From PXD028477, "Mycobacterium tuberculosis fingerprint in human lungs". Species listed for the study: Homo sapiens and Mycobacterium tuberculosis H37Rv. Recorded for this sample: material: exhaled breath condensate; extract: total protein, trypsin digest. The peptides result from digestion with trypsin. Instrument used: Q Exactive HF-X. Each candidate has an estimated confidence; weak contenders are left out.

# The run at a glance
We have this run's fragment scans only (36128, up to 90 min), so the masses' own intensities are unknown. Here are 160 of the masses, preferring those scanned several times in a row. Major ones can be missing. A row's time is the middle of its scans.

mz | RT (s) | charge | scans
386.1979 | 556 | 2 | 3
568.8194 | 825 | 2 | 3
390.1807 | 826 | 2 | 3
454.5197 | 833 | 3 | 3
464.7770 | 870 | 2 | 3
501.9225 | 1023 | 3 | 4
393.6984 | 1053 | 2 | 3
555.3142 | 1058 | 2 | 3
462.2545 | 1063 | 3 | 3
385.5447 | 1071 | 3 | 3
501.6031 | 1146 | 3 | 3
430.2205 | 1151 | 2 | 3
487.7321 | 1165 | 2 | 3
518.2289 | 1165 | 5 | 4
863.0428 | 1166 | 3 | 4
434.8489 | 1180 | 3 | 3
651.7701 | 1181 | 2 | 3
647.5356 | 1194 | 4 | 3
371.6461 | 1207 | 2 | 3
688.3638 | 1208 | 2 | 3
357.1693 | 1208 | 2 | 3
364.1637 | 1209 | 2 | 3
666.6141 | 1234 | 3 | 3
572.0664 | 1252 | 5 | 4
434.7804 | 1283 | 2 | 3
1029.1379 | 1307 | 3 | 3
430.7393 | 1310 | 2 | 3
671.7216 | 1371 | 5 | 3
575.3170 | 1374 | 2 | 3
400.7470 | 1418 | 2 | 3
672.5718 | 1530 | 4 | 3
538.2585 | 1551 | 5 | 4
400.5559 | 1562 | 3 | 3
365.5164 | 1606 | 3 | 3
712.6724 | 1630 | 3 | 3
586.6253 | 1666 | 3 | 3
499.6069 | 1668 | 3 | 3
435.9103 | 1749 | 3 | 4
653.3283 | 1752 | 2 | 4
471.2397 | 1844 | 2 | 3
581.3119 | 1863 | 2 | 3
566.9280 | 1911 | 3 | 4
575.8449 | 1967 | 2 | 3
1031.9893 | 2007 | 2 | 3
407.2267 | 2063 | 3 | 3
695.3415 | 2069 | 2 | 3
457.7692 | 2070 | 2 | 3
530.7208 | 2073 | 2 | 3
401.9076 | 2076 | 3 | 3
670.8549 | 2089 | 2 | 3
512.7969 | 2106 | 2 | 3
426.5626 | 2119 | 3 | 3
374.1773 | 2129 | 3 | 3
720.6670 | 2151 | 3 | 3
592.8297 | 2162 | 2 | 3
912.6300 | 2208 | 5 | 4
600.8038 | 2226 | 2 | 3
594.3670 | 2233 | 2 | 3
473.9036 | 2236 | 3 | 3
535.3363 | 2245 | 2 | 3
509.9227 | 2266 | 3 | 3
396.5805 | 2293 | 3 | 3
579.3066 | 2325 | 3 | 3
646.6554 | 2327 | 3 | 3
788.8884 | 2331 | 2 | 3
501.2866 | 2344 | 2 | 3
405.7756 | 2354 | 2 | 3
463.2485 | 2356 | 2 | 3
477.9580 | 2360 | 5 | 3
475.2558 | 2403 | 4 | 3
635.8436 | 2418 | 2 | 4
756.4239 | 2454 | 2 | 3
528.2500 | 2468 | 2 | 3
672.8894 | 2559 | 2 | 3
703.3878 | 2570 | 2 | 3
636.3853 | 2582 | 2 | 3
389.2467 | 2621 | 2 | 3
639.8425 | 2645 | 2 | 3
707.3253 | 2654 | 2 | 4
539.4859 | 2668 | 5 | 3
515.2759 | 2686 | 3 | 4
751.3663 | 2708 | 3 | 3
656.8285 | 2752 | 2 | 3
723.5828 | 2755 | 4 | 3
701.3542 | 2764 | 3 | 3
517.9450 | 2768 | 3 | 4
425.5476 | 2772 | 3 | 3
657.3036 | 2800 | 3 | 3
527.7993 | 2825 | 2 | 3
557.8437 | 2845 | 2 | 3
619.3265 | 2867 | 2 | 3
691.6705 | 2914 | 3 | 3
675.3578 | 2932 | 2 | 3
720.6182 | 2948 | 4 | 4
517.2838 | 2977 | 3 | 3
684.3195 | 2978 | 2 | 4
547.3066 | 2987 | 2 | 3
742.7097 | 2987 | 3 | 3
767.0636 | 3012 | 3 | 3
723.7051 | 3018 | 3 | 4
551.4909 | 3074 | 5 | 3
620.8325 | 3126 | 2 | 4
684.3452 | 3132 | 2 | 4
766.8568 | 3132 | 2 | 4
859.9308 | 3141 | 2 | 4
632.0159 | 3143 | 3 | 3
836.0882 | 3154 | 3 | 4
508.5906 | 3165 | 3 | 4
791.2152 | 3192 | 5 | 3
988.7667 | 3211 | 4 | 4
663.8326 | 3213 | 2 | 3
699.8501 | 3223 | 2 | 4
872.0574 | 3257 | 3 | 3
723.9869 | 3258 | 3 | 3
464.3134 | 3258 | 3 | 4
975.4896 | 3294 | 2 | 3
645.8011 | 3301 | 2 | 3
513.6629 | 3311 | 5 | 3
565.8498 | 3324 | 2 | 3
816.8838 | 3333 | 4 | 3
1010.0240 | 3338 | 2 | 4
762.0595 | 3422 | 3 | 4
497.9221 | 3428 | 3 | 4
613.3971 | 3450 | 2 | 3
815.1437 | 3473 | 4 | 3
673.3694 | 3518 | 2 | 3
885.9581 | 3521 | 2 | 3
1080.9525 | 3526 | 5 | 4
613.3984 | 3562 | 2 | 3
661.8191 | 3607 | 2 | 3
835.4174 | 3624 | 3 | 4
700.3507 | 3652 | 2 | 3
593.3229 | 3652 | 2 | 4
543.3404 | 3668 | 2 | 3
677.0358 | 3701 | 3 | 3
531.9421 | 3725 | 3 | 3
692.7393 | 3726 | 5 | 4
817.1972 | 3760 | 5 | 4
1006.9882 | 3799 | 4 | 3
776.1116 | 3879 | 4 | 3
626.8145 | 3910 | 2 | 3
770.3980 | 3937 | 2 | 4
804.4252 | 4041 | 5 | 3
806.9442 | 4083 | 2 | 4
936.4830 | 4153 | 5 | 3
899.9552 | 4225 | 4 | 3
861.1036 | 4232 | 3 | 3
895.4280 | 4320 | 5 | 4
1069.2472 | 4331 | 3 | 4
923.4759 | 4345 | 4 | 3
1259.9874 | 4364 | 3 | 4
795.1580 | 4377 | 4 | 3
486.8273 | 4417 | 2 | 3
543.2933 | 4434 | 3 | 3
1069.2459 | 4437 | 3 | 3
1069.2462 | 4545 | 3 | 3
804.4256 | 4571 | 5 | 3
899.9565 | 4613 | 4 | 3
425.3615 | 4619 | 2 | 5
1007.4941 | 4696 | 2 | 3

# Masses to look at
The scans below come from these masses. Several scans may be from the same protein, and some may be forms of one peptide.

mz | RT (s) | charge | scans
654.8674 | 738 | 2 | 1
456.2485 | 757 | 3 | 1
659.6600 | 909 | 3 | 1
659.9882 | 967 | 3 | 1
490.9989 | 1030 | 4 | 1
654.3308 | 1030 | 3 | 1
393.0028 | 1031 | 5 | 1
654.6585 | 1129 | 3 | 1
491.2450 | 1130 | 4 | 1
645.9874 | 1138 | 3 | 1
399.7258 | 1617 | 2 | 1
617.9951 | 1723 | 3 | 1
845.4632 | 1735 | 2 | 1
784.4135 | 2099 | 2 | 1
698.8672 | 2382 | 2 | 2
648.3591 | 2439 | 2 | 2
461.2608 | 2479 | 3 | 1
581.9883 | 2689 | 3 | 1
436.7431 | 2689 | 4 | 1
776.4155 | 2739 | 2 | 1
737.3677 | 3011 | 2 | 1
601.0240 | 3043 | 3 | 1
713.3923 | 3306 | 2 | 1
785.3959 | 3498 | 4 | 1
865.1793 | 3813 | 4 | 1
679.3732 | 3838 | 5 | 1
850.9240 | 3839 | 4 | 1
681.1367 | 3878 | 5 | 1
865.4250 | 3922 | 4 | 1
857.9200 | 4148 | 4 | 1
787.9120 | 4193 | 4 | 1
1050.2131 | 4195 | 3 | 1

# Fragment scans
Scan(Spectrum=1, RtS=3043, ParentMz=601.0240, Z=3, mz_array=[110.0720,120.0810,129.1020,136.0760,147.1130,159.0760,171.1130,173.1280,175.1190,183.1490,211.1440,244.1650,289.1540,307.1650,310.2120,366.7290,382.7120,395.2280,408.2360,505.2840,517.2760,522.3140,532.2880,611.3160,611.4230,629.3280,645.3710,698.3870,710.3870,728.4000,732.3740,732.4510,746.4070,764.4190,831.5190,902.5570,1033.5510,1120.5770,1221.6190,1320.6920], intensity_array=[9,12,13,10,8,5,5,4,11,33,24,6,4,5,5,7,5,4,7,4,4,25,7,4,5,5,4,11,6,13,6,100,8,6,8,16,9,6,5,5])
Peak identities: none made
ID: not identified
A peptide near this m/z would explain some peaks: TGIPIVTSPYQIHFTK (3+, m/z 601.34): y1+ 147.1130, b2+ 159.0760, y3+ 395.2280, y4+ 532.2880, y5+ 645.3710, y8+ 1033.5510, y9+ 1120.5770, y10+ 1221.6190, y11+ 1320.6920

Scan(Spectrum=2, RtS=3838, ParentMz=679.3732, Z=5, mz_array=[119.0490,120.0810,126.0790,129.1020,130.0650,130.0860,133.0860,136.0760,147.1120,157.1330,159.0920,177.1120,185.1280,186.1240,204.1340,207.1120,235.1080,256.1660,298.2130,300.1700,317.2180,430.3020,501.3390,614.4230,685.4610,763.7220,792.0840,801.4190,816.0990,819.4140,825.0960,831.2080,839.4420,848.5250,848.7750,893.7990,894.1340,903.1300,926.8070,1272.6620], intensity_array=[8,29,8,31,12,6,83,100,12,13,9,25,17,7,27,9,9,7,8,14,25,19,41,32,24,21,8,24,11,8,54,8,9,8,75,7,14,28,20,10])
Peak identities:
y1+	147.1120
y2+	204.1340
y3+	317.2180
y4+	430.3020
y5+	501.3390
y6+	614.4230
y7+	685.4610
y8+	848.5250
b19+++	763.7220
b20+++	801.4190
b21+++	825.0960
b22++	1272.6620
b22+++	848.7750
b23+++	903.1300
b24+++	926.8070
y1-H2O+	129.1020
y1-NH3+	130.0860
y2-H2O+	186.1240
int(AI-CO)	157.1330
int(AI)	185.1280
int(AY-CO)	207.1120
int(AY)	235.1080
int(AIA)	256.1660
int(LAL)	298.2130
imm(F)	120.0810
imm(Y)	136.0760
ID: AGDFLENHYRELRRPYTVAIAAYALALLGK via the M+1 peak
Confidence: 90%
Next best: none in contention

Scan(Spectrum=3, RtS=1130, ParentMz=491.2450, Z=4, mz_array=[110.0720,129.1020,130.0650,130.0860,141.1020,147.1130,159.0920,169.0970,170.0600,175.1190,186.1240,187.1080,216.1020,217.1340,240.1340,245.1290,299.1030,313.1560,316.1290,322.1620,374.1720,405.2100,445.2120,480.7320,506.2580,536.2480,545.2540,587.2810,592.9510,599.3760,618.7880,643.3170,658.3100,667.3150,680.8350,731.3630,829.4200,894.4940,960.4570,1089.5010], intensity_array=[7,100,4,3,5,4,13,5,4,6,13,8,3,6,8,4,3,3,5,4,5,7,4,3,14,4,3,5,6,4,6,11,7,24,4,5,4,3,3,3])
Peak identities:
y1+	175.1190
y3+	405.2100
y4+	506.2580
y5+	643.3170
y5++	322.1620
y6+	829.4200
y7+	960.4570
y7++	480.7320
y8+	1089.5010
y8++	545.2540
y9++	618.7880
y10++	667.3150
y10+++	445.2120
y11++	731.3630
y13+++	592.9510
b2+	186.1240
y5-H2O++	313.1560
y8-H2O++	536.2480
y10-H2O++	658.3100
b2-NH3+	169.0970
int(PF-CO)	217.1340
int(PF)	245.1290
int(WE)	316.1290
int(PFE)	374.1720
imm(H)	110.0720
imm(W)	159.0920
ID: GKWEKPFEMK(cm)HTTER
Confidence: 75%
Next best: none in contention

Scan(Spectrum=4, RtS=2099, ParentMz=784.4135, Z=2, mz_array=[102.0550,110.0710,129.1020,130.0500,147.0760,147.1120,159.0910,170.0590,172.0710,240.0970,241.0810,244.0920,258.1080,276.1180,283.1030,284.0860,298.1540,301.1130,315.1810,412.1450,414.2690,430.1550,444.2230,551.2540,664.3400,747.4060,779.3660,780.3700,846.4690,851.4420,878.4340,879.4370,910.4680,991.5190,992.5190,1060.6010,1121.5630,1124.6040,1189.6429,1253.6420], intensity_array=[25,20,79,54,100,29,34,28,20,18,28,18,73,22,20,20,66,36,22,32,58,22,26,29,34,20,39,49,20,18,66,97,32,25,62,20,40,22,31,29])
Peak identities:
y1+	147.1120
y4+	414.2690
y7+	747.4060
y8+	910.4680
y10+	1124.6040
y11+	1253.6420
b2+	315.1810
b3+	444.2230
y1-H2O+	129.1020
y8-CH4SO+	846.4690
y10-CH4SO+	1060.6010
y11-CH4SO+	1189.6429
b2-NH3+	298.1540
imm(E)	102.0550
imm(W)	159.0910
ID: WKETLYSVM(ox)PGLK
Confidence: 99%
Next best: none in contention

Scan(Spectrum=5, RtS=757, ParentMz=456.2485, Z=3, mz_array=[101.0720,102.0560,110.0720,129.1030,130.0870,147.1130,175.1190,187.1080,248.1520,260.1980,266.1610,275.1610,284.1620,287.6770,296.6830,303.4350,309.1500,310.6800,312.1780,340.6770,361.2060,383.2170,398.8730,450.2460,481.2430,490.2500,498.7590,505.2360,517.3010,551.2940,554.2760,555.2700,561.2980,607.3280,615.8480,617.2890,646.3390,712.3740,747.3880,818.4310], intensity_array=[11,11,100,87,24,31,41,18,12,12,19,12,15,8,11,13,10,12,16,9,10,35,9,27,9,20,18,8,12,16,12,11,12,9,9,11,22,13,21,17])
Peak identities:
y1+	147.1130
y2+	260.1980
y4+	517.3010
y5+	646.3390
y6+	747.3880
y7+	818.4310
y9++	551.2940
b2+	266.1610
b4++	275.1610
b5++	310.6800
b6++	361.2060
b8++	490.2500
b9++	554.2760
y1-H2O+	129.1030
y1-NH3+	130.0870
b2-H2O+	248.1520
b8-H2O++	481.2430
precursor-H2O+++	450.2460
int(PK(cm))	284.1620
imm(Q)	101.0720
imm(E)	102.0560
imm(H)	110.0720
ID: HKPK(cm)ATEEQLK
Confidence: 75%
Next best: none in contention

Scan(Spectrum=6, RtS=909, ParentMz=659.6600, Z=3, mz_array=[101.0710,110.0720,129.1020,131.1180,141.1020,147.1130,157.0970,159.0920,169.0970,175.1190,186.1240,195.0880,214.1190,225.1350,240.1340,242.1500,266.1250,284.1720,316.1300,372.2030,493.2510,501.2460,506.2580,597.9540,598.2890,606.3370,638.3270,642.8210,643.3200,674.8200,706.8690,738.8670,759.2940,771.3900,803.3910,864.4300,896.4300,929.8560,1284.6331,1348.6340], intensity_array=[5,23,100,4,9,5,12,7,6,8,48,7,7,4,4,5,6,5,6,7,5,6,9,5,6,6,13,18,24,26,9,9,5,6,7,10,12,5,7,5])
Peak identities:
y1+	175.1190
y4+	506.2580
y5+	643.3200
y10+	1348.6340
y10++	674.8200
y11++	738.8670
y12++	803.3910
y13++	896.4300
y13+++	597.9540
b2+	186.1240
b3+	372.2030
b4+	501.2460
y10-CH4SO+	1284.6331
y10-CH4SO++	642.8210
y11-CH4SO++	706.8690
y12-CH4SO++	771.3900
y13-CH4SO++	864.4300
b2-NH3+	169.0970
precursor-CH4SO+++	638.3270
int(WE)	316.1300
imm(H)	110.0720
imm(W)	159.0920
y13+++ 13C	598.2890
ID: GKWEKPFEM(ox)K(cam)HTTER
Confidence: 55%
Next best: GKWEKPFE(cam)M(ox)KHTTER (confidence 10%)
Too few site-determining ions to place the modification firmly.

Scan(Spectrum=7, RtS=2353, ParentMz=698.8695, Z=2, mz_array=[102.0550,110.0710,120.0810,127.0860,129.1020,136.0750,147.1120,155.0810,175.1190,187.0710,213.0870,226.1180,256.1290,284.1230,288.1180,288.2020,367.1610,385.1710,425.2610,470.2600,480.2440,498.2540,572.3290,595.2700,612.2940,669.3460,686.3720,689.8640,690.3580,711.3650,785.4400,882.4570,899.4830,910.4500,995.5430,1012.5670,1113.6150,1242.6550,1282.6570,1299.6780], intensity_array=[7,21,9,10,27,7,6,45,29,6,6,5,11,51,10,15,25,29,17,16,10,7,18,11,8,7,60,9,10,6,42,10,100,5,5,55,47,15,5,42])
Peak identities:
y1+	175.1190
y2+	288.2020
y3+	425.2610
y4+	572.3290
y5+	686.3720
y6+	785.4400
y7+	899.4830
y8+	1012.5670
y9+	1113.6150
y10+	1242.6550
y11+	1299.6780
b2+	155.0810
b3+	284.1230
b4+	385.1710
b5+	498.2540
b6+	612.2940
b7+	711.3650
y5-NH3+	669.3460
y7-NH3+	882.4570
y8-NH3+	995.5430
y11-NH3+	1282.6570
b4-H2O+	367.1610
b5-H2O+	480.2440
b6-NH3+	595.2700
a2+	127.0860
a3+	256.1290
a5+	470.2600
precursor-H2O++	689.8640
precursor-NH3++	690.3580
int(GE)	187.0710
int(GET)	288.1180
imm(E)	102.0550
imm(H)	110.0710
imm(F)	120.0810
ID: PGETLNVNFHLR
Confidence: 99%
Next best: none in contention

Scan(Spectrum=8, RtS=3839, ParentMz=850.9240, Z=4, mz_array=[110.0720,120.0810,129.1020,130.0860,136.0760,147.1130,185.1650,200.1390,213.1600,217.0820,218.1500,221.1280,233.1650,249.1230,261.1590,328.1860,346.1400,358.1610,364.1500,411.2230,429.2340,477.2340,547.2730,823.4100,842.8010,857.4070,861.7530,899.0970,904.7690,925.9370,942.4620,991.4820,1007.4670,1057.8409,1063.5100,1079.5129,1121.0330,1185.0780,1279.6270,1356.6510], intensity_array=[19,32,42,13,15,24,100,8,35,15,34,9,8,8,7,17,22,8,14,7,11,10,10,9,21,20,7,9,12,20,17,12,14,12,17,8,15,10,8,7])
Peak identities:
y1+	147.1130
y2+	218.1500
y5+	547.2730
y9+	1079.5129
y11+	1279.6270
y15++	857.4070
y16++	925.9370
y17++	1007.4670
y19++	1121.0330
y20++	1185.0780
y21+++	823.4100
y23++	1356.6510
y23+++	904.7690
y24+++	942.4620
y25+++	991.4820
y27+++	1063.5100
b2+	213.1600
b3+	328.1860
b4+	429.2340
y1-H2O+	129.1020
y1-NH3+	130.0860
y2-H2O+	200.1390
b4-H2O+	411.2230
a2+	185.1650
int(DT)	217.0820
int(TF-CO)	221.1280
int(FL-CO)	233.1650
int(TF)	249.1230
int(FL)	261.1590
int(DTF-H2O)	346.1400
int(LED)	358.1610
int(DTF)	364.1500
int(DTFL)	477.2340
imm(H)	110.0720
imm(F)	120.0810
imm(Y)	136.0760
ID: LVDTFLEDVKNLYHSEAFSINFRDAEEAK
Confidence: 99%
Next best: none in contention

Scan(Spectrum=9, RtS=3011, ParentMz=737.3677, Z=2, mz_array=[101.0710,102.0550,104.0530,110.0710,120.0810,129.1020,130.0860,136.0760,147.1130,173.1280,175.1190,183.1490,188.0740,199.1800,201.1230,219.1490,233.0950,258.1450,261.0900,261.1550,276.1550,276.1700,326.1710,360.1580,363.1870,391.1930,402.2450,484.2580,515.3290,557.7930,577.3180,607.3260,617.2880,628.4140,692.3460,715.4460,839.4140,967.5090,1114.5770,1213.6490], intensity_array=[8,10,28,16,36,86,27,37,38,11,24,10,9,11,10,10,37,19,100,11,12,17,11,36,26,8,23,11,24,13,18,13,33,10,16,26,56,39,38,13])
Peak identities:
y1+	147.1130
y2+	276.1550
y3+	363.1870
y5+	577.3180
y6+	692.3460
y7+	839.4140
y8+	967.5090
y8++	484.2580
y9+	1114.5770
y9++	557.7930
y10+	1213.6490
y10++	607.3260
b2+	261.0900
b3+	360.1580
y1-H2O+	129.1020
y1-NH3+	130.0860
y2-H2O+	258.1450
a2+	233.0950
int(IS-CO)	173.1280
int(IS)	201.1230
int(FK)	276.1700
imm(E)	102.0550
imm(M)	104.0530
imm(F)	120.0810
ID: MEVFKFDTISEK
Confidence: 99%
Next best: none in contention

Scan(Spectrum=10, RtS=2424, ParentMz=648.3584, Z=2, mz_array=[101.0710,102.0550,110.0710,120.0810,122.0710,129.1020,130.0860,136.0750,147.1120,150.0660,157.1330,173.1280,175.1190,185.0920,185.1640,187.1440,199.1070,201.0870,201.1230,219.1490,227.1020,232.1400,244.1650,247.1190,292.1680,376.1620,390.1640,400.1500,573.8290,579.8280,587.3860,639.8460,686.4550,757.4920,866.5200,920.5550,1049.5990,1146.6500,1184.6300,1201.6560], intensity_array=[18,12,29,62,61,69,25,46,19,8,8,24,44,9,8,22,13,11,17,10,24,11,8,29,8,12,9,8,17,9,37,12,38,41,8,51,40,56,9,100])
Peak identities:
y1+	147.1120
y5+	587.3860
y6+	686.4550
y7+	757.4920
y1-H2O+	129.1020
y1-NH3+	130.0860
y2-NH3+	201.1230
precursor-NH3++	639.8460
imm(Q)	101.0710
ID: (pyro)-QQNNAAVKIQAK
Confidence: 85%
Next best: none in contention
Source protein: Leucine-rich repeat- and IQ domain-containing protein 1 (LRRIQ1, Q96JM4)

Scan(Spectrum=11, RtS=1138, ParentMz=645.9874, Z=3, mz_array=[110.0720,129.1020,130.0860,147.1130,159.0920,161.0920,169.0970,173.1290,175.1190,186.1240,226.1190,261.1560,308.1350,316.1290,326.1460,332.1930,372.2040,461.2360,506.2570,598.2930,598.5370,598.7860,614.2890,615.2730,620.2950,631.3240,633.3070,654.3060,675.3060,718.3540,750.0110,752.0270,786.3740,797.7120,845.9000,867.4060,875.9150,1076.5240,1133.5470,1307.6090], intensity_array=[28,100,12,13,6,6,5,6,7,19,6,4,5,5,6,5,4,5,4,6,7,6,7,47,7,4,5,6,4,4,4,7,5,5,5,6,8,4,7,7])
Peak identities:
y1+	175.1190
y4+	506.2570
y10+	1307.6090
y10++	654.3060
y11++	718.3540
y13++	875.9150
b2+	186.1240
b3+	372.2040
y13-NH3++	867.4060
b2-NH3+	169.0970
imm(H)	110.0720
imm(W)	159.0920
ID: GKWEKPFEM(ox)KH(ox)TTER
Confidence: 20%
Next best: GKWEKP(ox)FEM(ox)KHTTER (confidence 15%)
Too few site-determining ions to place the modification firmly.

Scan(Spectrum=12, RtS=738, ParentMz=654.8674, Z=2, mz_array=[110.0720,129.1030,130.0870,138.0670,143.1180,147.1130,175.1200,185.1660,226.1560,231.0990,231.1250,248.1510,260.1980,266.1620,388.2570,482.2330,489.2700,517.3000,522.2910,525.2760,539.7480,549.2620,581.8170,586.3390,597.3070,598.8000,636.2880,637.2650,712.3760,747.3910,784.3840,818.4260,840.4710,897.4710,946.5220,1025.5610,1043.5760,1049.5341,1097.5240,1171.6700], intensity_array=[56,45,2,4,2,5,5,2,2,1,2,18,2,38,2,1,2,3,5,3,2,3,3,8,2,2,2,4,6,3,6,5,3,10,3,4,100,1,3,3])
Peak identities:
y1+	147.1130
y2+	260.1980
y3+	388.2570
y4+	517.3000
y6+	747.3910
y7+	818.4260
y8+	946.5220
y9+	1043.5760
y9++	522.2910
y10+	1171.6700
y10++	586.3390
b2+	266.1620
b9+	1049.5341
b9++	525.2760
b10++	581.8170
y1-H2O+	129.1030
y1-NH3+	130.0870
y9-H2O+	1025.5610
b2-H2O+	248.1510
int(KP)	226.1560
int(TE)	231.0990
imm(H)	110.0720
ID: HKPKATEEQLK
Confidence: 99%
Next best: none in contention

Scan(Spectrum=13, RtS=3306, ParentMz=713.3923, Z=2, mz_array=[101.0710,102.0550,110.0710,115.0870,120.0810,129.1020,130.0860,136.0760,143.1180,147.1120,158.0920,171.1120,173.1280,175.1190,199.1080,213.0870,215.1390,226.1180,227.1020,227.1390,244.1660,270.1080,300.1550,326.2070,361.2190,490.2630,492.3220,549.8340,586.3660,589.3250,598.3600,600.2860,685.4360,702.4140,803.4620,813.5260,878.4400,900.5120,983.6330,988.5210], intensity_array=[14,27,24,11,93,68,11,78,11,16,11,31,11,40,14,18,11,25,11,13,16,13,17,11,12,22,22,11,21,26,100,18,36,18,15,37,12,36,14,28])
Peak identities:
y1+	175.1190
y5+	586.3660
y6+	685.4360
y7+	813.5260
y9+	983.6330
y9++	492.3220
y10++	549.8340
y11++	598.3600
y1-NH3+	158.0920
int(PDG)	270.1080
ID: DDPDGLKVNIIAR
Confidence: 99%
Next best: none in contention

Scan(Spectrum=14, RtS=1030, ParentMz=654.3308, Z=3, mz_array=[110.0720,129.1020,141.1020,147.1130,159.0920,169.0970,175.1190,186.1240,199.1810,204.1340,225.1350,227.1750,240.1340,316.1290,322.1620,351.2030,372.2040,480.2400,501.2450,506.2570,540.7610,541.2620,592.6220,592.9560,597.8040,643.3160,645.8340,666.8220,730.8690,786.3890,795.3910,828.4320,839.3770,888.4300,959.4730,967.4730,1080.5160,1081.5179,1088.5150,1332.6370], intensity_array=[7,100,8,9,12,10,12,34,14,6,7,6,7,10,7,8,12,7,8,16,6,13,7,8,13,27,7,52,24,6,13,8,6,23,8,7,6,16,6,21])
Peak identities:
y1+	175.1190
y4+	506.2570
y5+	643.3160
y5++	322.1620
y6+	828.4320
y7+	959.4730
y7++	480.2400
y8+	1088.5150
y10+	1332.6370
y10++	666.8220
y11++	730.8690
y12++	795.3910
y13++	888.4300
y13+++	592.6220
b2+	186.1240
b3+	372.2040
b4+	501.2450
y12-H2O++	786.3890
b2-NH3+	169.0970
int(WE)	316.1290
imm(H)	110.0720
imm(W)	159.0920
y13+++ 13C	592.9560
ID: GKWEKPFEMK(cam)HTTER
Confidence: 90%
Next best: none in contention

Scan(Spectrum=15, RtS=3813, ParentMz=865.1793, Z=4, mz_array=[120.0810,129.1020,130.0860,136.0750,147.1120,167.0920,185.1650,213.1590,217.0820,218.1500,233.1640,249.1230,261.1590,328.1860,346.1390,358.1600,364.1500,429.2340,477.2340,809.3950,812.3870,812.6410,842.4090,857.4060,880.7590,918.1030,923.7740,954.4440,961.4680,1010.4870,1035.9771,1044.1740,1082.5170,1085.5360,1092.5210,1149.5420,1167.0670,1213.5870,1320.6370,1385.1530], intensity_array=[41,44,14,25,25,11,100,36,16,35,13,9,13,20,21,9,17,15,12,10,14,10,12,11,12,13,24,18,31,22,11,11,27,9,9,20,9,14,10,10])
Against scan 8, this peptide measures about 57.02 Da heavier. Recurring here: scan 8's b2+, b3+, b4+, y1+, y2+ and y15++. Shifted by that mass, divided by the ion's charge: scan 8's y16++ to 954.4440, y17++ to 1035.9771, y19++ to 1149.5420, y20++ to 1213.5870, y21+++ to 842.4090.
Peak identities:
y1+	147.1120
y2+	218.1500
y15++	857.4060
y16++	954.4440
y17++	1035.9771
y18++	1092.5210
y19++	1149.5420
y20++	1213.5870
y20+++	809.3950
y21+++	842.4090
y23++	1385.1530
y23+++	923.7740
y24+++	961.4680
y25+++	1010.4870
y26+++	1044.1740
y27+++	1082.5170
b2+	213.1590
b3+	328.1860
b4+	429.2340
y1-H2O+	129.1020
y1-NH3+	130.0860
a2+	185.1650
int(DT)	217.0820
int(FL-CO)	233.1640
int(TF)	249.1230
int(FL)	261.1590
int(DTF-H2O)	346.1390
int(LED)	358.1600
int(DTF)	364.1500
int(DTFL)	477.2340
imm(F)	120.0810
imm(Y)	136.0750
ID: LVDTFLEDVKNLYH(cam)SEAFSINFRDAEEAK
Confidence: 65%
Next best: none in contention

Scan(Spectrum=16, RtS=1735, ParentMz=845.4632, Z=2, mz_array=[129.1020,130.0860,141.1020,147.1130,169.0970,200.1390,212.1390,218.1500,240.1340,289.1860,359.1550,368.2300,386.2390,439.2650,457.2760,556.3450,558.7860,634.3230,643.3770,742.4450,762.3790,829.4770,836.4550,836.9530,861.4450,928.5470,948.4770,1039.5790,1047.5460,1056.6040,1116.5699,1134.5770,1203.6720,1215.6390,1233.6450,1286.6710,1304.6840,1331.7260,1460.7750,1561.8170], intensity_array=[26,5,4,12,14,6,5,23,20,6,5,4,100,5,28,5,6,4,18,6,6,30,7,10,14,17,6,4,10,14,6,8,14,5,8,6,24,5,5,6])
Peak identities:
y1+	147.1130
y2+	218.1500
y3+	289.1860
y4+	386.2390
y5+	457.2760
y6+	556.3450
y7+	643.3770
y8+	742.4450
y9+	829.4770
y10+	928.5470
y11+	1056.6040
y12+	1203.6720
y13+	1331.7260
y14+	1460.7750
y15+	1561.8170
b5+	634.3230
b6+	762.3790
b7+	861.4450
b8+	948.4770
b9+	1047.5460
b10+	1134.5770
b11+	1233.6450
b12+	1304.6840
y1-H2O+	129.1020
y1-NH3+	130.0860
y2-H2O+	200.1390
y4-H2O+	368.2300
y11-NH3+	1039.5790
b2-H2O+	212.1390
b10-H2O+	1116.5699
b10-H2O++	558.7860
b11-H2O+	1215.6390
b12-H2O+	1286.6710
precursor-H2O++	836.4550
precursor-NH3++	836.9530
int(AP-CO)	141.1020
int(AP)	169.0970
int(APA)	240.1340
int(TEQ)	359.1550
ID: KTEQFQVSVSVAPAAK
Confidence: 99%
Next best: none in contention

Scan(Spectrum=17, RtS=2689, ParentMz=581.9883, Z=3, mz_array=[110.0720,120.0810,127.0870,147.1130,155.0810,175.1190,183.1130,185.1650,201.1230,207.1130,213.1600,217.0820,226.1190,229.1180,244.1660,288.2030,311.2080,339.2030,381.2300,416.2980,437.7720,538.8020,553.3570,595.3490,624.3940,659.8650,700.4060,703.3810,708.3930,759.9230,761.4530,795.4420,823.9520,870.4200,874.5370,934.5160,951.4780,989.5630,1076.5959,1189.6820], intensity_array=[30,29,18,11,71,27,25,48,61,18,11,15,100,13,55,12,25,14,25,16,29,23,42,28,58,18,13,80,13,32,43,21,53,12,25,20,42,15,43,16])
Peak identities:
y1+	175.1190
y2+	288.2030
y3+	416.2980
y4+	553.3570
y5+	624.3940
y6+	761.4530
y6++	381.2300
y7+	874.5370
y7++	437.7720
y8+	989.5630
y9+	1076.5959
y9++	538.8020
y10+	1189.6820
y10++	595.3490
y11++	659.8650
y12++	703.3810
y13++	759.9230
y14++	795.4420
y15++	823.9520
b2+	155.0810
b3+	226.1190
b4+	339.2030
b9+	870.4200
a2+	127.0870
a4+	311.2080
int(LS-H2O)	183.1130
int(LS)	201.1230
int(SE)	217.0820
int(DL)	229.1180
imm(H)	110.0720
ID: PGALSELSDLHAHKLR
Confidence: 99%
Next best: none in contention

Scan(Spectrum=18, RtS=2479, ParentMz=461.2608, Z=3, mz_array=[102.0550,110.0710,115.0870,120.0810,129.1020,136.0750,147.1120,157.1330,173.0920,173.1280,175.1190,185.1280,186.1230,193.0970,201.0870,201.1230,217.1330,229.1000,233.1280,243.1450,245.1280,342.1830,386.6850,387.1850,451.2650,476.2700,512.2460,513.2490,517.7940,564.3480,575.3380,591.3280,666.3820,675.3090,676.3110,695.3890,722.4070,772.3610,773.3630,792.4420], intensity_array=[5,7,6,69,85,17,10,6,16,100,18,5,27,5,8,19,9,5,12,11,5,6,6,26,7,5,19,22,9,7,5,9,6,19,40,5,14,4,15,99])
Peak identities:
y1+	175.1190
y3+	451.2650
y4+	564.3480
y5+	695.3890
y6+	792.4420
y9++	517.7940
y10++	591.3280
b2+	201.1230
a2+	173.1280
int(GK)	186.1230
int(PM)	229.1000
int(GGK)	243.1450
int(PMI)	342.1830
imm(F)	120.0810
imm(Y)	136.0750
ID: SLFGGKPMIIYR
Confidence: 99%
Next best: none in contention

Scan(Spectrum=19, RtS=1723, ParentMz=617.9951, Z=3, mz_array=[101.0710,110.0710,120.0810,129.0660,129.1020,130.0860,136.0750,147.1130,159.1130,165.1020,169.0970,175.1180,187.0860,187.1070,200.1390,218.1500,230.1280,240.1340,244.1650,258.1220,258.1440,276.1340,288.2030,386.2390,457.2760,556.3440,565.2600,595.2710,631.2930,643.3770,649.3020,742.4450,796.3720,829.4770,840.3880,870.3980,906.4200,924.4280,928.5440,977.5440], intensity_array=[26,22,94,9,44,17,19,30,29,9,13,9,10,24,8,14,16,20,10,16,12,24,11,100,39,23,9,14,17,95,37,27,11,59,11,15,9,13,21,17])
Compared with scan 16, the neutral mass is about 162.05 Da heavier. The peaks in common include scan 16's y2+, y4+, y5+, y6+, y7+, y8+, y9+ and y10+. Shifted by that mass: that scan's b5+ to 796.3720, b6+ to 924.4280.
Peak identities:
y1+	147.1130
y2+	218.1500
y4+	386.2390
y5+	457.2760
y6+	556.3440
y7+	643.3770
y8+	742.4450
y9+	829.4770
y10+	928.5440
b4+	649.3020
b5+	796.3720
b6+	924.4280
y1-H2O+	129.1020
y1-NH3+	130.0860
y2-H2O+	200.1390
b4-H2O+	631.2930
b6-H2O+	906.4200
int(VS-CO)	159.1130
int(AP)	169.0970
int(VS)	187.1070
int(APA)	240.1340
int(SVA)	258.1440
int(QF)	276.1340
imm(Q)	101.0710
imm(F)	120.0810
ID: K(hex)TEQFQVSVSVAPAAK
Confidence: 80%
Next best: none in contention

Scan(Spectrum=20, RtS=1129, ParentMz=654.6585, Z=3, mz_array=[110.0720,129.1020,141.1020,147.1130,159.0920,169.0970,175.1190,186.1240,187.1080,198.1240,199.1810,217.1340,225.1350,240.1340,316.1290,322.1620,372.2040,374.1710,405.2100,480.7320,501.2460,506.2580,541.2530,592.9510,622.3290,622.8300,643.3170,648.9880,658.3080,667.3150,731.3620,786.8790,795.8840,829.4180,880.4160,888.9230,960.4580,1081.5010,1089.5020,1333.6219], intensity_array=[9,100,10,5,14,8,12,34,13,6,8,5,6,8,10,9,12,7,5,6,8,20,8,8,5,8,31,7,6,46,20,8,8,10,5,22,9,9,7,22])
Relative to scan 14, the neutral mass is about 0.98 Da heavier. The peaks in common include scan 14's b2+, b3+, b4+, y1+, y4+, y5+ and y5++. Moved by the same mass, divided by the ion's charge: scan 14's y6+ to 829.4180, y7+ to 960.4580, y7++ to 480.7320, y8+ to 1089.5020, y10+ to 1333.6219.
Peak identities:
y1+	175.1190
y3+	405.2100
y4+	506.2580
y5+	643.3170
y5++	322.1620
y6+	829.4180
y7+	960.4580
y7++	480.7320
y8+	1089.5020
y10+	1333.6219
y10++	667.3150
y11++	731.3620
y12++	795.8840
y13++	888.9230
y13+++	592.9510
b2+	186.1240
b3+	372.2040
b4+	501.2460
y10-H2O++	658.3080
y12-H2O++	786.8790
y13-NH3++	880.4160
b2-NH3+	169.0970
precursor-NH3+++	648.9880
int(WE)	316.1290
int(PFE)	374.1710
imm(H)	110.0720
imm(W)	159.0920
ID: GKWEKPFEMK(cm)HTTER
Confidence: 75%
Next best: none in contention

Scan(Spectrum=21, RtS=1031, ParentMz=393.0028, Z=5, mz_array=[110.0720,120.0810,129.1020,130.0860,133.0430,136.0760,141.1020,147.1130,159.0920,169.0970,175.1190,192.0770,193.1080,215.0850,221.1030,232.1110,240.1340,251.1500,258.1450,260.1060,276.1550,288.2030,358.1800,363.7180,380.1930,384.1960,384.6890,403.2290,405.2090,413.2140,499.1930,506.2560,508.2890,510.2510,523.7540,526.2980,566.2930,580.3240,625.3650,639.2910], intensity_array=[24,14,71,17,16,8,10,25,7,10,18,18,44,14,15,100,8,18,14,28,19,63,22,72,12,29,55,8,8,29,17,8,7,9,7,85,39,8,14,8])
Peak identities:
y1+	175.1190
y3+	405.2090
y4+	506.2560
b2-NH3+	169.0970
imm(H)	110.0720
imm(F)	120.0810
imm(W)	159.0920
ID: GKWEKPFEMK(cam)HTTER
Confidence: 10%
Next best: GKWEK(cam)PFEMKHTTER (confidence 10%); GKWEKPFEMKH(cam)TTER (confidence 10%)
Too few site-determining ions to place the modification firmly.

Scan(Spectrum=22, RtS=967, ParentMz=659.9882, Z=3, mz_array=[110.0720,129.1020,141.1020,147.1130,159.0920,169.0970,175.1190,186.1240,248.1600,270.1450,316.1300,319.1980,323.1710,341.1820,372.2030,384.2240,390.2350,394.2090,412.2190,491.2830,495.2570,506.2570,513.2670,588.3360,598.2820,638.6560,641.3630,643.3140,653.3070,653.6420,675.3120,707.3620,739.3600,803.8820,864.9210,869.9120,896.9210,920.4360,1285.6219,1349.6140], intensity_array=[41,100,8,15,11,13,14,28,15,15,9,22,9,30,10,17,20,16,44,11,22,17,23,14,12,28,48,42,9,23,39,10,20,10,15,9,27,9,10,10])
Relative to scan 14, this peptide measures about 16.97 Da heavier. Recurring here: that scan's b2+, b3+, y1+, y4+ and y5+. Shifted by that mass, divided by the ion's charge: that scan's y10+ to 1349.6140, y10++ to 675.3120, y11++ to 739.3600, y12++ to 803.8820, y13++ to 896.9210.
Peak identities:
y1+	175.1190
y4+	506.2570
y5+	643.3140
y10+	1349.6140
y10++	675.3120
y11++	739.3600
y12++	803.8820
y13++	896.9210
y13+++	598.2820
b2+	186.1240
b3+	372.2030
y10-CH4SO+	1285.6219
y11-CH4SO++	707.3620
y13-CH4SO++	864.9210
b2-NH3+	169.0970
precursor-CH4SO+++	638.6560
imm(H)	110.0720
imm(W)	159.0920
ID: GKWEKPFEM(ox)K(cm)HTTER
Confidence: 65%
Next best: none in contention

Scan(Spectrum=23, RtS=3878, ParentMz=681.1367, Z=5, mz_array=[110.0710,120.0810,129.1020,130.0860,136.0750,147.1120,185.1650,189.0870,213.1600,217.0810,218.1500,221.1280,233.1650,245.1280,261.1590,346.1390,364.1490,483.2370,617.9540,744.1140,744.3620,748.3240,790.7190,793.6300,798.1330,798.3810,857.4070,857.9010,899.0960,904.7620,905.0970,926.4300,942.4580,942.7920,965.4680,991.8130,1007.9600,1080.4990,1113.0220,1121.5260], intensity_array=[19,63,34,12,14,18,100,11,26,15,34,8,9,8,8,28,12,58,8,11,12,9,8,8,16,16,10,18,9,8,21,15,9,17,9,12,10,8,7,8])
Compared with scan 8, this peptide measures about 0.98 Da heavier. Shared peaks include scan 8's b2+, y1+ and y2+. Shifted by that mass, divided by the ion's charge: that scan's y9+ to 1080.4990, y15++ to 857.9010, y16++ to 926.4300, y17++ to 1007.9600, y19++ to 1121.5260.
Peak identities:
y1+	147.1120
y2+	218.1500
y8+	965.4680
y8++	483.2370
y9+	1080.4990
y15++	857.9010
y16++	926.4300
y16+++	617.9540
y17++	1007.9600
y19++	1121.5260
y20+++	790.7190
y23+++	905.0970
y24+++	942.7920
y25+++	991.8130
b2+	213.1600
y1-H2O+	129.1020
y1-NH3+	130.0860
y19-NH3++	1113.0220
a2+	185.1650
int(DT-CO)	189.0870
int(DT)	217.0810
int(FL-CO)	233.1650
int(FL)	261.1590
int(DTF-H2O)	346.1390
int(DTF)	364.1490
imm(H)	110.0710
imm(F)	120.0810
imm(Y)	136.0750
ID: LVDTFLEDVKNLYHSEAFSIN(deam)FRDAEEAK
Confidence: 90%
Next best: none in contention

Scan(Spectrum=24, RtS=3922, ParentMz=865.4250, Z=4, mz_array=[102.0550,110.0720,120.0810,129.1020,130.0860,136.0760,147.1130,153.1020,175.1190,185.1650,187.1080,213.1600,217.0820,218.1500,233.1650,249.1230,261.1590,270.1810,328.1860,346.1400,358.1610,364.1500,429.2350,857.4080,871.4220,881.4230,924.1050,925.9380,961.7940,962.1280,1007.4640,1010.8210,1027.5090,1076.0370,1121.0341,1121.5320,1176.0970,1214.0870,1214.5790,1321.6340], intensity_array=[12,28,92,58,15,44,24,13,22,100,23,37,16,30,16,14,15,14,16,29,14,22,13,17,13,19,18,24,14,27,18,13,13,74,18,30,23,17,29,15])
Peak identities:
y1+	147.1130
y2+	218.1500
y15++	857.4080
y16++	925.9380
y17++	1007.4640
y19++	1121.0341
y20++	1214.0870
y23+++	924.1050
y24+++	961.7940
y25+++	1010.8210
b2+	213.1600
b3+	328.1860
b4+	429.2350
y1-H2O+	129.1020
y1-NH3+	130.0860
a2+	185.1650
int(DT)	217.0820
int(FL-CO)	233.1650
int(TF)	249.1230
int(FL)	261.1590
int(DTF-H2O)	346.1400
int(LED)	358.1610
int(DTF)	364.1500
imm(E)	102.0550
imm(H)	110.0720
imm(F)	120.0810
imm(Y)	136.0760
y24+++ 13C	962.1280
y19++ 13C	1121.5320
y20++ 13C	1214.5790
ID: LVDTFLEDVK(cm)NLYHSEAFSINFRDAEEAK
Confidence: 40%
Next best: none in contention

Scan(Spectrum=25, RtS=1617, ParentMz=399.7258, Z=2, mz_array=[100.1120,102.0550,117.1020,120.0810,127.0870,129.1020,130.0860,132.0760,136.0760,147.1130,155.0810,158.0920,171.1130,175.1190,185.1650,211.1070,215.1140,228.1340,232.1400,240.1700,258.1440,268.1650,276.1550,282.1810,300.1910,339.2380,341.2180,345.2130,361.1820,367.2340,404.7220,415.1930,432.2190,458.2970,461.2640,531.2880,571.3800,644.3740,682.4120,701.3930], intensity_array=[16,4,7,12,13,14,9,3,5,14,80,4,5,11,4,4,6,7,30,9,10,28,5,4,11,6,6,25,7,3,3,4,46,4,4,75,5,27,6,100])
Peak identities:
y1+	175.1190
y2+	232.1400
y3+	361.1820
y4+	432.2190
y5+	531.2880
y6+	644.3740
y7+	701.3930
b2+	155.0810
b3+	268.1650
b4+	367.2340
y1-NH3+	158.0920
y2-NH3+	215.1140
y4-NH3+	415.1930
a2+	127.0870
a3+	240.1700
a4+	339.2380
int(GI)	171.1130
int(GIVA)	341.2180
imm(E)	102.0550
ID: PGIVAEGR
Confidence: 99%
Next best: none in contention

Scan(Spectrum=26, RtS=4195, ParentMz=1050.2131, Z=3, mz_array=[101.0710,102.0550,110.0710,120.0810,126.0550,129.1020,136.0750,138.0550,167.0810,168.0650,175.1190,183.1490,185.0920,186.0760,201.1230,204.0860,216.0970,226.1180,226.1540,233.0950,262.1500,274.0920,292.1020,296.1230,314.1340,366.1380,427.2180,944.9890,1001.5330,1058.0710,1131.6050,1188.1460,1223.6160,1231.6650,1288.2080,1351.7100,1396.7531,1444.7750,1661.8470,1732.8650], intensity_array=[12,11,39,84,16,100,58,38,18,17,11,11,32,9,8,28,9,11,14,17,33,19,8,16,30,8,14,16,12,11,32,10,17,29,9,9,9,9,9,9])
Peak identities:
y1+	175.1190
y2+	262.1500
y10+	1223.6160
y11+	1351.7100
y13+	1661.8470
y14+	1732.8650
y16++	944.9890
y17++	1001.5330
y18++	1058.0710
y19++	1131.6050
y20++	1188.1460
y21++	1231.6650
y22++	1288.2080
y25++	1444.7750
a1+	102.0550
a2+	233.0950
int(PS-H2O)	167.0810
int(PS)	185.0920
int(IS)	201.1230
int(PSE-H2O)	296.1230
int(PSE)	314.1340
int(PSEI)	427.2180
imm(Q)	101.0710
imm(F)	120.0810
imm(Y)	136.0750
ID: EMPSEISIFLLGVAYFKGQWVTKFDSR
Confidence: 99%
Next best: none in contention

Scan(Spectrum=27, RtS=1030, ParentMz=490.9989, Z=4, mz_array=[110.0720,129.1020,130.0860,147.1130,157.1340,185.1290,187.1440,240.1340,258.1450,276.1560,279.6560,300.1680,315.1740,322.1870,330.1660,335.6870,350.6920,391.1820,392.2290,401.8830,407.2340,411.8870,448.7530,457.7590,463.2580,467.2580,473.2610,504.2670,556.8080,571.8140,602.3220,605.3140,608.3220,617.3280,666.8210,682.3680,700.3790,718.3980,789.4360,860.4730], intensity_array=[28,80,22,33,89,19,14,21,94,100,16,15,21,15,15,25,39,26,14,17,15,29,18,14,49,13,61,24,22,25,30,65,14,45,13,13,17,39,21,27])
Peak identities: none made
ID: no peptide assigned

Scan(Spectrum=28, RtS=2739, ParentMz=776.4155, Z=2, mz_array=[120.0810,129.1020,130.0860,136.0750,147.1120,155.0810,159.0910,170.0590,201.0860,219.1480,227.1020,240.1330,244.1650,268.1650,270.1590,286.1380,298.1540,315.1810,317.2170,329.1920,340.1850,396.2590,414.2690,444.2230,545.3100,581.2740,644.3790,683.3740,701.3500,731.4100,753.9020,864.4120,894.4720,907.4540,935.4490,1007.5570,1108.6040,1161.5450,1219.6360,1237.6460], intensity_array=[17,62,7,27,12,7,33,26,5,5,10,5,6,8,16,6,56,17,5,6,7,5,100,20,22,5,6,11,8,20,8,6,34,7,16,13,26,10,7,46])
Against scan 4, the neutral mass is about 16.00 Da lighter. Shared peaks include that scan's b2+, b3+, y1+ and y4+. Moved by the same mass: that scan's y7+ to 731.4100, y8+ to 894.4720, y10+ to 1108.6040, y11+ to 1237.6460.
Peak identities:
y1+	147.1120
y3+	317.2170
y4+	414.2690
y5+	545.3100
y6+	644.3790
y7+	731.4100
y8+	894.4720
y9+	1007.5570
y10+	1108.6040
y11+	1237.6460
y12++	683.3740
b2+	315.1810
b3+	444.2230
y1-H2O+	129.1020
y1-NH3+	130.0860
y4-H2O+	396.2590
y11-H2O+	1219.6360
b2-NH3+	298.1540
int(PG)	155.0810
int(PGL)	268.1650
imm(Y)	136.0750
imm(W)	159.0910
ID: WKETLYSVMPGLK
Confidence: 99%
Next best: none in contention

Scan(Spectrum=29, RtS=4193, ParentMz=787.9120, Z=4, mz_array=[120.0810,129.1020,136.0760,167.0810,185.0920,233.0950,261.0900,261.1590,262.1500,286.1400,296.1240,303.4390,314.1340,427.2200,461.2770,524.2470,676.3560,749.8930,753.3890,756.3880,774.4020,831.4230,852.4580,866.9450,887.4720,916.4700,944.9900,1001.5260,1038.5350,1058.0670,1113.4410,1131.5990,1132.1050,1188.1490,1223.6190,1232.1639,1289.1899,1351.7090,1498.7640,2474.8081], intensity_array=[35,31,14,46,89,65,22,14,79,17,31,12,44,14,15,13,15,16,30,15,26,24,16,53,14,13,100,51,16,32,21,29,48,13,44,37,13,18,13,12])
Same neutral mass as scan 26, at another charge and at about the same time. Shared peaks include scan 26's y2+, y10+, y11+, y16++, y17++, y18++, y19++ and y20++.
Peak identities:
y2+	262.1500
y4+	524.2470
y6+	753.3890
y7+	852.4580
y8+	1038.5350
y10+	1223.6190
y11+	1351.7090
y11++	676.3560
y12+	1498.7640
y12++	749.8930
y13++	831.4230
y14++	866.9450
y15++	916.4700
y16++	944.9900
y17++	1001.5260
y18++	1058.0670
y19++	1131.5990
y20++	1188.1490
b2+	261.0900
a2+	233.0950
int(PS-H2O)	167.0810
int(PS)	185.0920
int(IF)	261.1590
int(PSE-H2O)	296.1240
int(PSE)	314.1340
int(PSEI)	427.2200
int(ISIF)	461.2770
imm(F)	120.0810
imm(Y)	136.0760
y19++ 13C	1132.1050
ID: EMPSEISIFLLGVAYFKGQWVTKFDSR
Confidence: 99%
Next best: none in contention

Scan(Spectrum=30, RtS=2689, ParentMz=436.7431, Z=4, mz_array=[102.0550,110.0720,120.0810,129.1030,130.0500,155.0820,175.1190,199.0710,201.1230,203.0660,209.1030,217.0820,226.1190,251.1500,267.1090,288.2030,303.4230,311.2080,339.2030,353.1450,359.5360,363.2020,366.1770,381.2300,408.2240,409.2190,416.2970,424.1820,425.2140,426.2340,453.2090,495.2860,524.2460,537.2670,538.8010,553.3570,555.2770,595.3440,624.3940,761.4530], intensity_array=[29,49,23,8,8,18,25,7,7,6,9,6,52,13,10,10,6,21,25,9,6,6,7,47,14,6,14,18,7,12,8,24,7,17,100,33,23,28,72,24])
Same neutral mass as scan 17, at another charge and at about the same time. Shared peaks include scan 17's y2+, y3+, y4+, y5+, y6+, y6++, y9++ and y10++.
Peak identities:
y1+	175.1190
y2+	288.2030
y3+	416.2970
y4+	553.3570
y5+	624.3940
y6+	761.4530
y6++	381.2300
y8++	495.2860
y9++	538.8010
y9+++	359.5360
y10++	595.3440
b2+	155.0820
b3+	226.1190
b4+	339.2030
b5+	426.2340
b6+	555.2770
b5-H2O+	408.2240
b6-H2O+	537.2670
a4+	311.2080
int(SE-H2O)	199.0710
int(LS)	201.1230
int(SD)	203.0660
int(HA)	209.1030
int(SE)	217.0820
int(LH)	251.1500
int(DLH)	366.1770
int(SDLH)	453.2090
imm(E)	102.0550
imm(H)	110.0720
ID: PGALSELSDLHAHKLR
Confidence: 99%
Next best: none in contention

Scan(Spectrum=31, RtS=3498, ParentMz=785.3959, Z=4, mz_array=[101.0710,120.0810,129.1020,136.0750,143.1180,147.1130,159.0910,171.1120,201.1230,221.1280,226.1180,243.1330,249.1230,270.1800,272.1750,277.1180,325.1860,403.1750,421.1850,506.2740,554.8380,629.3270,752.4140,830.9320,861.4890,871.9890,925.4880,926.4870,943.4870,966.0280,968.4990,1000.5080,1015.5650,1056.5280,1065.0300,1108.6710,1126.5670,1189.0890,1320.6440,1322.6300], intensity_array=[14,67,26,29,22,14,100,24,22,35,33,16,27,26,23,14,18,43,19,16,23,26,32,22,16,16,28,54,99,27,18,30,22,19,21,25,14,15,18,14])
Peak identities:
y4+	506.2740
y8+	968.4990
y10+	1126.5670
y11+	1320.6440
y14++	830.9320
y16++	943.4870
y16+++	629.3270
y17++	1000.5080
y18++	1065.0300
y20++	1189.0890
b3+	421.1850
b3-H2O+	403.1750
int(VT)	201.1230
int(TF-CO)	221.1280
int(PQ)	226.1180
int(IE)	243.1330
int(TF)	249.1230
int(FE)	277.1180
int(PQV)	325.1860
imm(Q)	101.0710
imm(F)	120.0810
imm(W)	159.0910
ID: FSWIEVTFENPQVQIH(cam)ASPEHVVMTR
Confidence: 40%
Next best: none in contention

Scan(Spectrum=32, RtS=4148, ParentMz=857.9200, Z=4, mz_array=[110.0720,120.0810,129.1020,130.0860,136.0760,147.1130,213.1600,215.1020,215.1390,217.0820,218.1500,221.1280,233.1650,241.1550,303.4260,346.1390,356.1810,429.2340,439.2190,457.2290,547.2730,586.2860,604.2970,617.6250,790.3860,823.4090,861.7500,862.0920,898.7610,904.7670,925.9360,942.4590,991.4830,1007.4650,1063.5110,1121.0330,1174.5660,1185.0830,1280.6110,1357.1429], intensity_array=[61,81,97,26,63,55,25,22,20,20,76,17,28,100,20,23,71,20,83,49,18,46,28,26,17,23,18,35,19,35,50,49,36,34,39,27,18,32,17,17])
Relative to scan 8, the neutral mass is about 27.98 Da heavier. Recurring here: that scan's y17++, y19++, y20++, y21+++, y23+++, y24+++, y25+++ and y27+++. Moved by the same mass: scan 8's b4+ to 457.2290.
Peak identities:
y1+	147.1130
y2+	218.1500
y5+	547.2730
y16++	925.9360
y16+++	617.6250
y17++	1007.4650
y19++	1121.0330
y20++	1185.0830
y20+++	790.3860
y21+++	823.4090
y22+++	861.7500
y23+++	904.7670
y24+++	942.4590
y25+++	991.4830
y27+++	1063.5110
b2+	241.1550
b3+	356.1810
b4+	457.2290
b5+	604.2970
y1-H2O+	129.1020
y1-NH3+	130.0860
b4-H2O+	439.2190
b5-H2O+	586.2860
a2+	213.1600
a4+	429.2340
int(VD)	215.1020
int(DT)	217.0820
imm(H)	110.0720
imm(F)	120.0810
imm(Y)	136.0760
y22+++ 13C	862.0920
ID: (fo)-LVDTFLEDVKNLYHSEAFSINFRDAEEAK
Confidence: 90%
Next best: none in contention

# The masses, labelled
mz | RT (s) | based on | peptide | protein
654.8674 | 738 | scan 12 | HKPKATEEQLK | -
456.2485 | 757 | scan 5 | HKPK(cm)ATEEQLK (uncertain) | -
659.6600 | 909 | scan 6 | GKWEKPFEM(ox)K(cam)HTTER (uncertain) | -
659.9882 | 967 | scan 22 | GKWEKPFEM(ox)K(cm)HTTER (uncertain) | -
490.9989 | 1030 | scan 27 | unknown | -
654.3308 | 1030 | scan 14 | GKWEKPFEMK(cam)HTTER | -
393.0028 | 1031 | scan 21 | GKWEKPFEMK(cam)HTTER (only a guess) | -
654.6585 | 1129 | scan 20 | GKWEKPFEMK(cm)HTTER (uncertain) | -
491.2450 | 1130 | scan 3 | GKWEKPFEMK(cm)HTTER (uncertain) | -
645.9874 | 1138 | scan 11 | GKWEKPFEM(ox)KH(ox)TTER (only a guess) | -
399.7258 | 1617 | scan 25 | PGIVAEGR | -
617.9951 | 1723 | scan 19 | K(hex)TEQFQVSVSVAPAAK (uncertain) | -
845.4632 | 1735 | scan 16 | KTEQFQVSVSVAPAAK | -
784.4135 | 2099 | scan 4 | WKETLYSVM(ox)PGLK | -
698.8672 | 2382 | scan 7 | PGETLNVNFHLR | -
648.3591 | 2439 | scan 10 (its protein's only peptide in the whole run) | (pyro)-QQNNAAVKIQAK | LRRIQ1 (rests on one peptide)
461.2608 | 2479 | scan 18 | SLFGGKPMIIYR | -
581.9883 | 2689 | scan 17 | PGALSELSDLHAHKLR | -
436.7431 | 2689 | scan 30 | PGALSELSDLHAHKLR | -
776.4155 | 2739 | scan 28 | WKETLYSVMPGLK | -
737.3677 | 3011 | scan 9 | MEVFKFDTISEK | -
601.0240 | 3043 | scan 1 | unknown | -
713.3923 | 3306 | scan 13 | DDPDGLKVNIIAR | -
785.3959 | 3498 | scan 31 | FSWIEVTFENPQVQIH(cam)ASPEHVVMTR (only a guess) | -
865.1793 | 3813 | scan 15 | LVDTFLEDVKNLYH(cam)SEAFSINFRDAEEAK (uncertain) | -
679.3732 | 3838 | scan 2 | AGDFLENHYRELRRPYTVAIAAYALALLGK via the M+1 peak | -
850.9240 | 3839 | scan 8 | LVDTFLEDVKNLYHSEAFSINFRDAEEAK | -
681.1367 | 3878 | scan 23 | LVDTFLEDVKNLYHSEAFSIN(deam)FRDAEEAK | -
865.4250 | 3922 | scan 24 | LVDTFLEDVK(cm)NLYHSEAFSINFRDAEEAK (only a guess) | -
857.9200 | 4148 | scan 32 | (fo)-LVDTFLEDVKNLYHSEAFSINFRDAEEAK | -
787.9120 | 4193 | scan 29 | EMPSEISIFLLGVAYFKGQWVTKFDSR | -
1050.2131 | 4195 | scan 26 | EMPSEISIFLLGVAYFKGQWVTKFDSR | -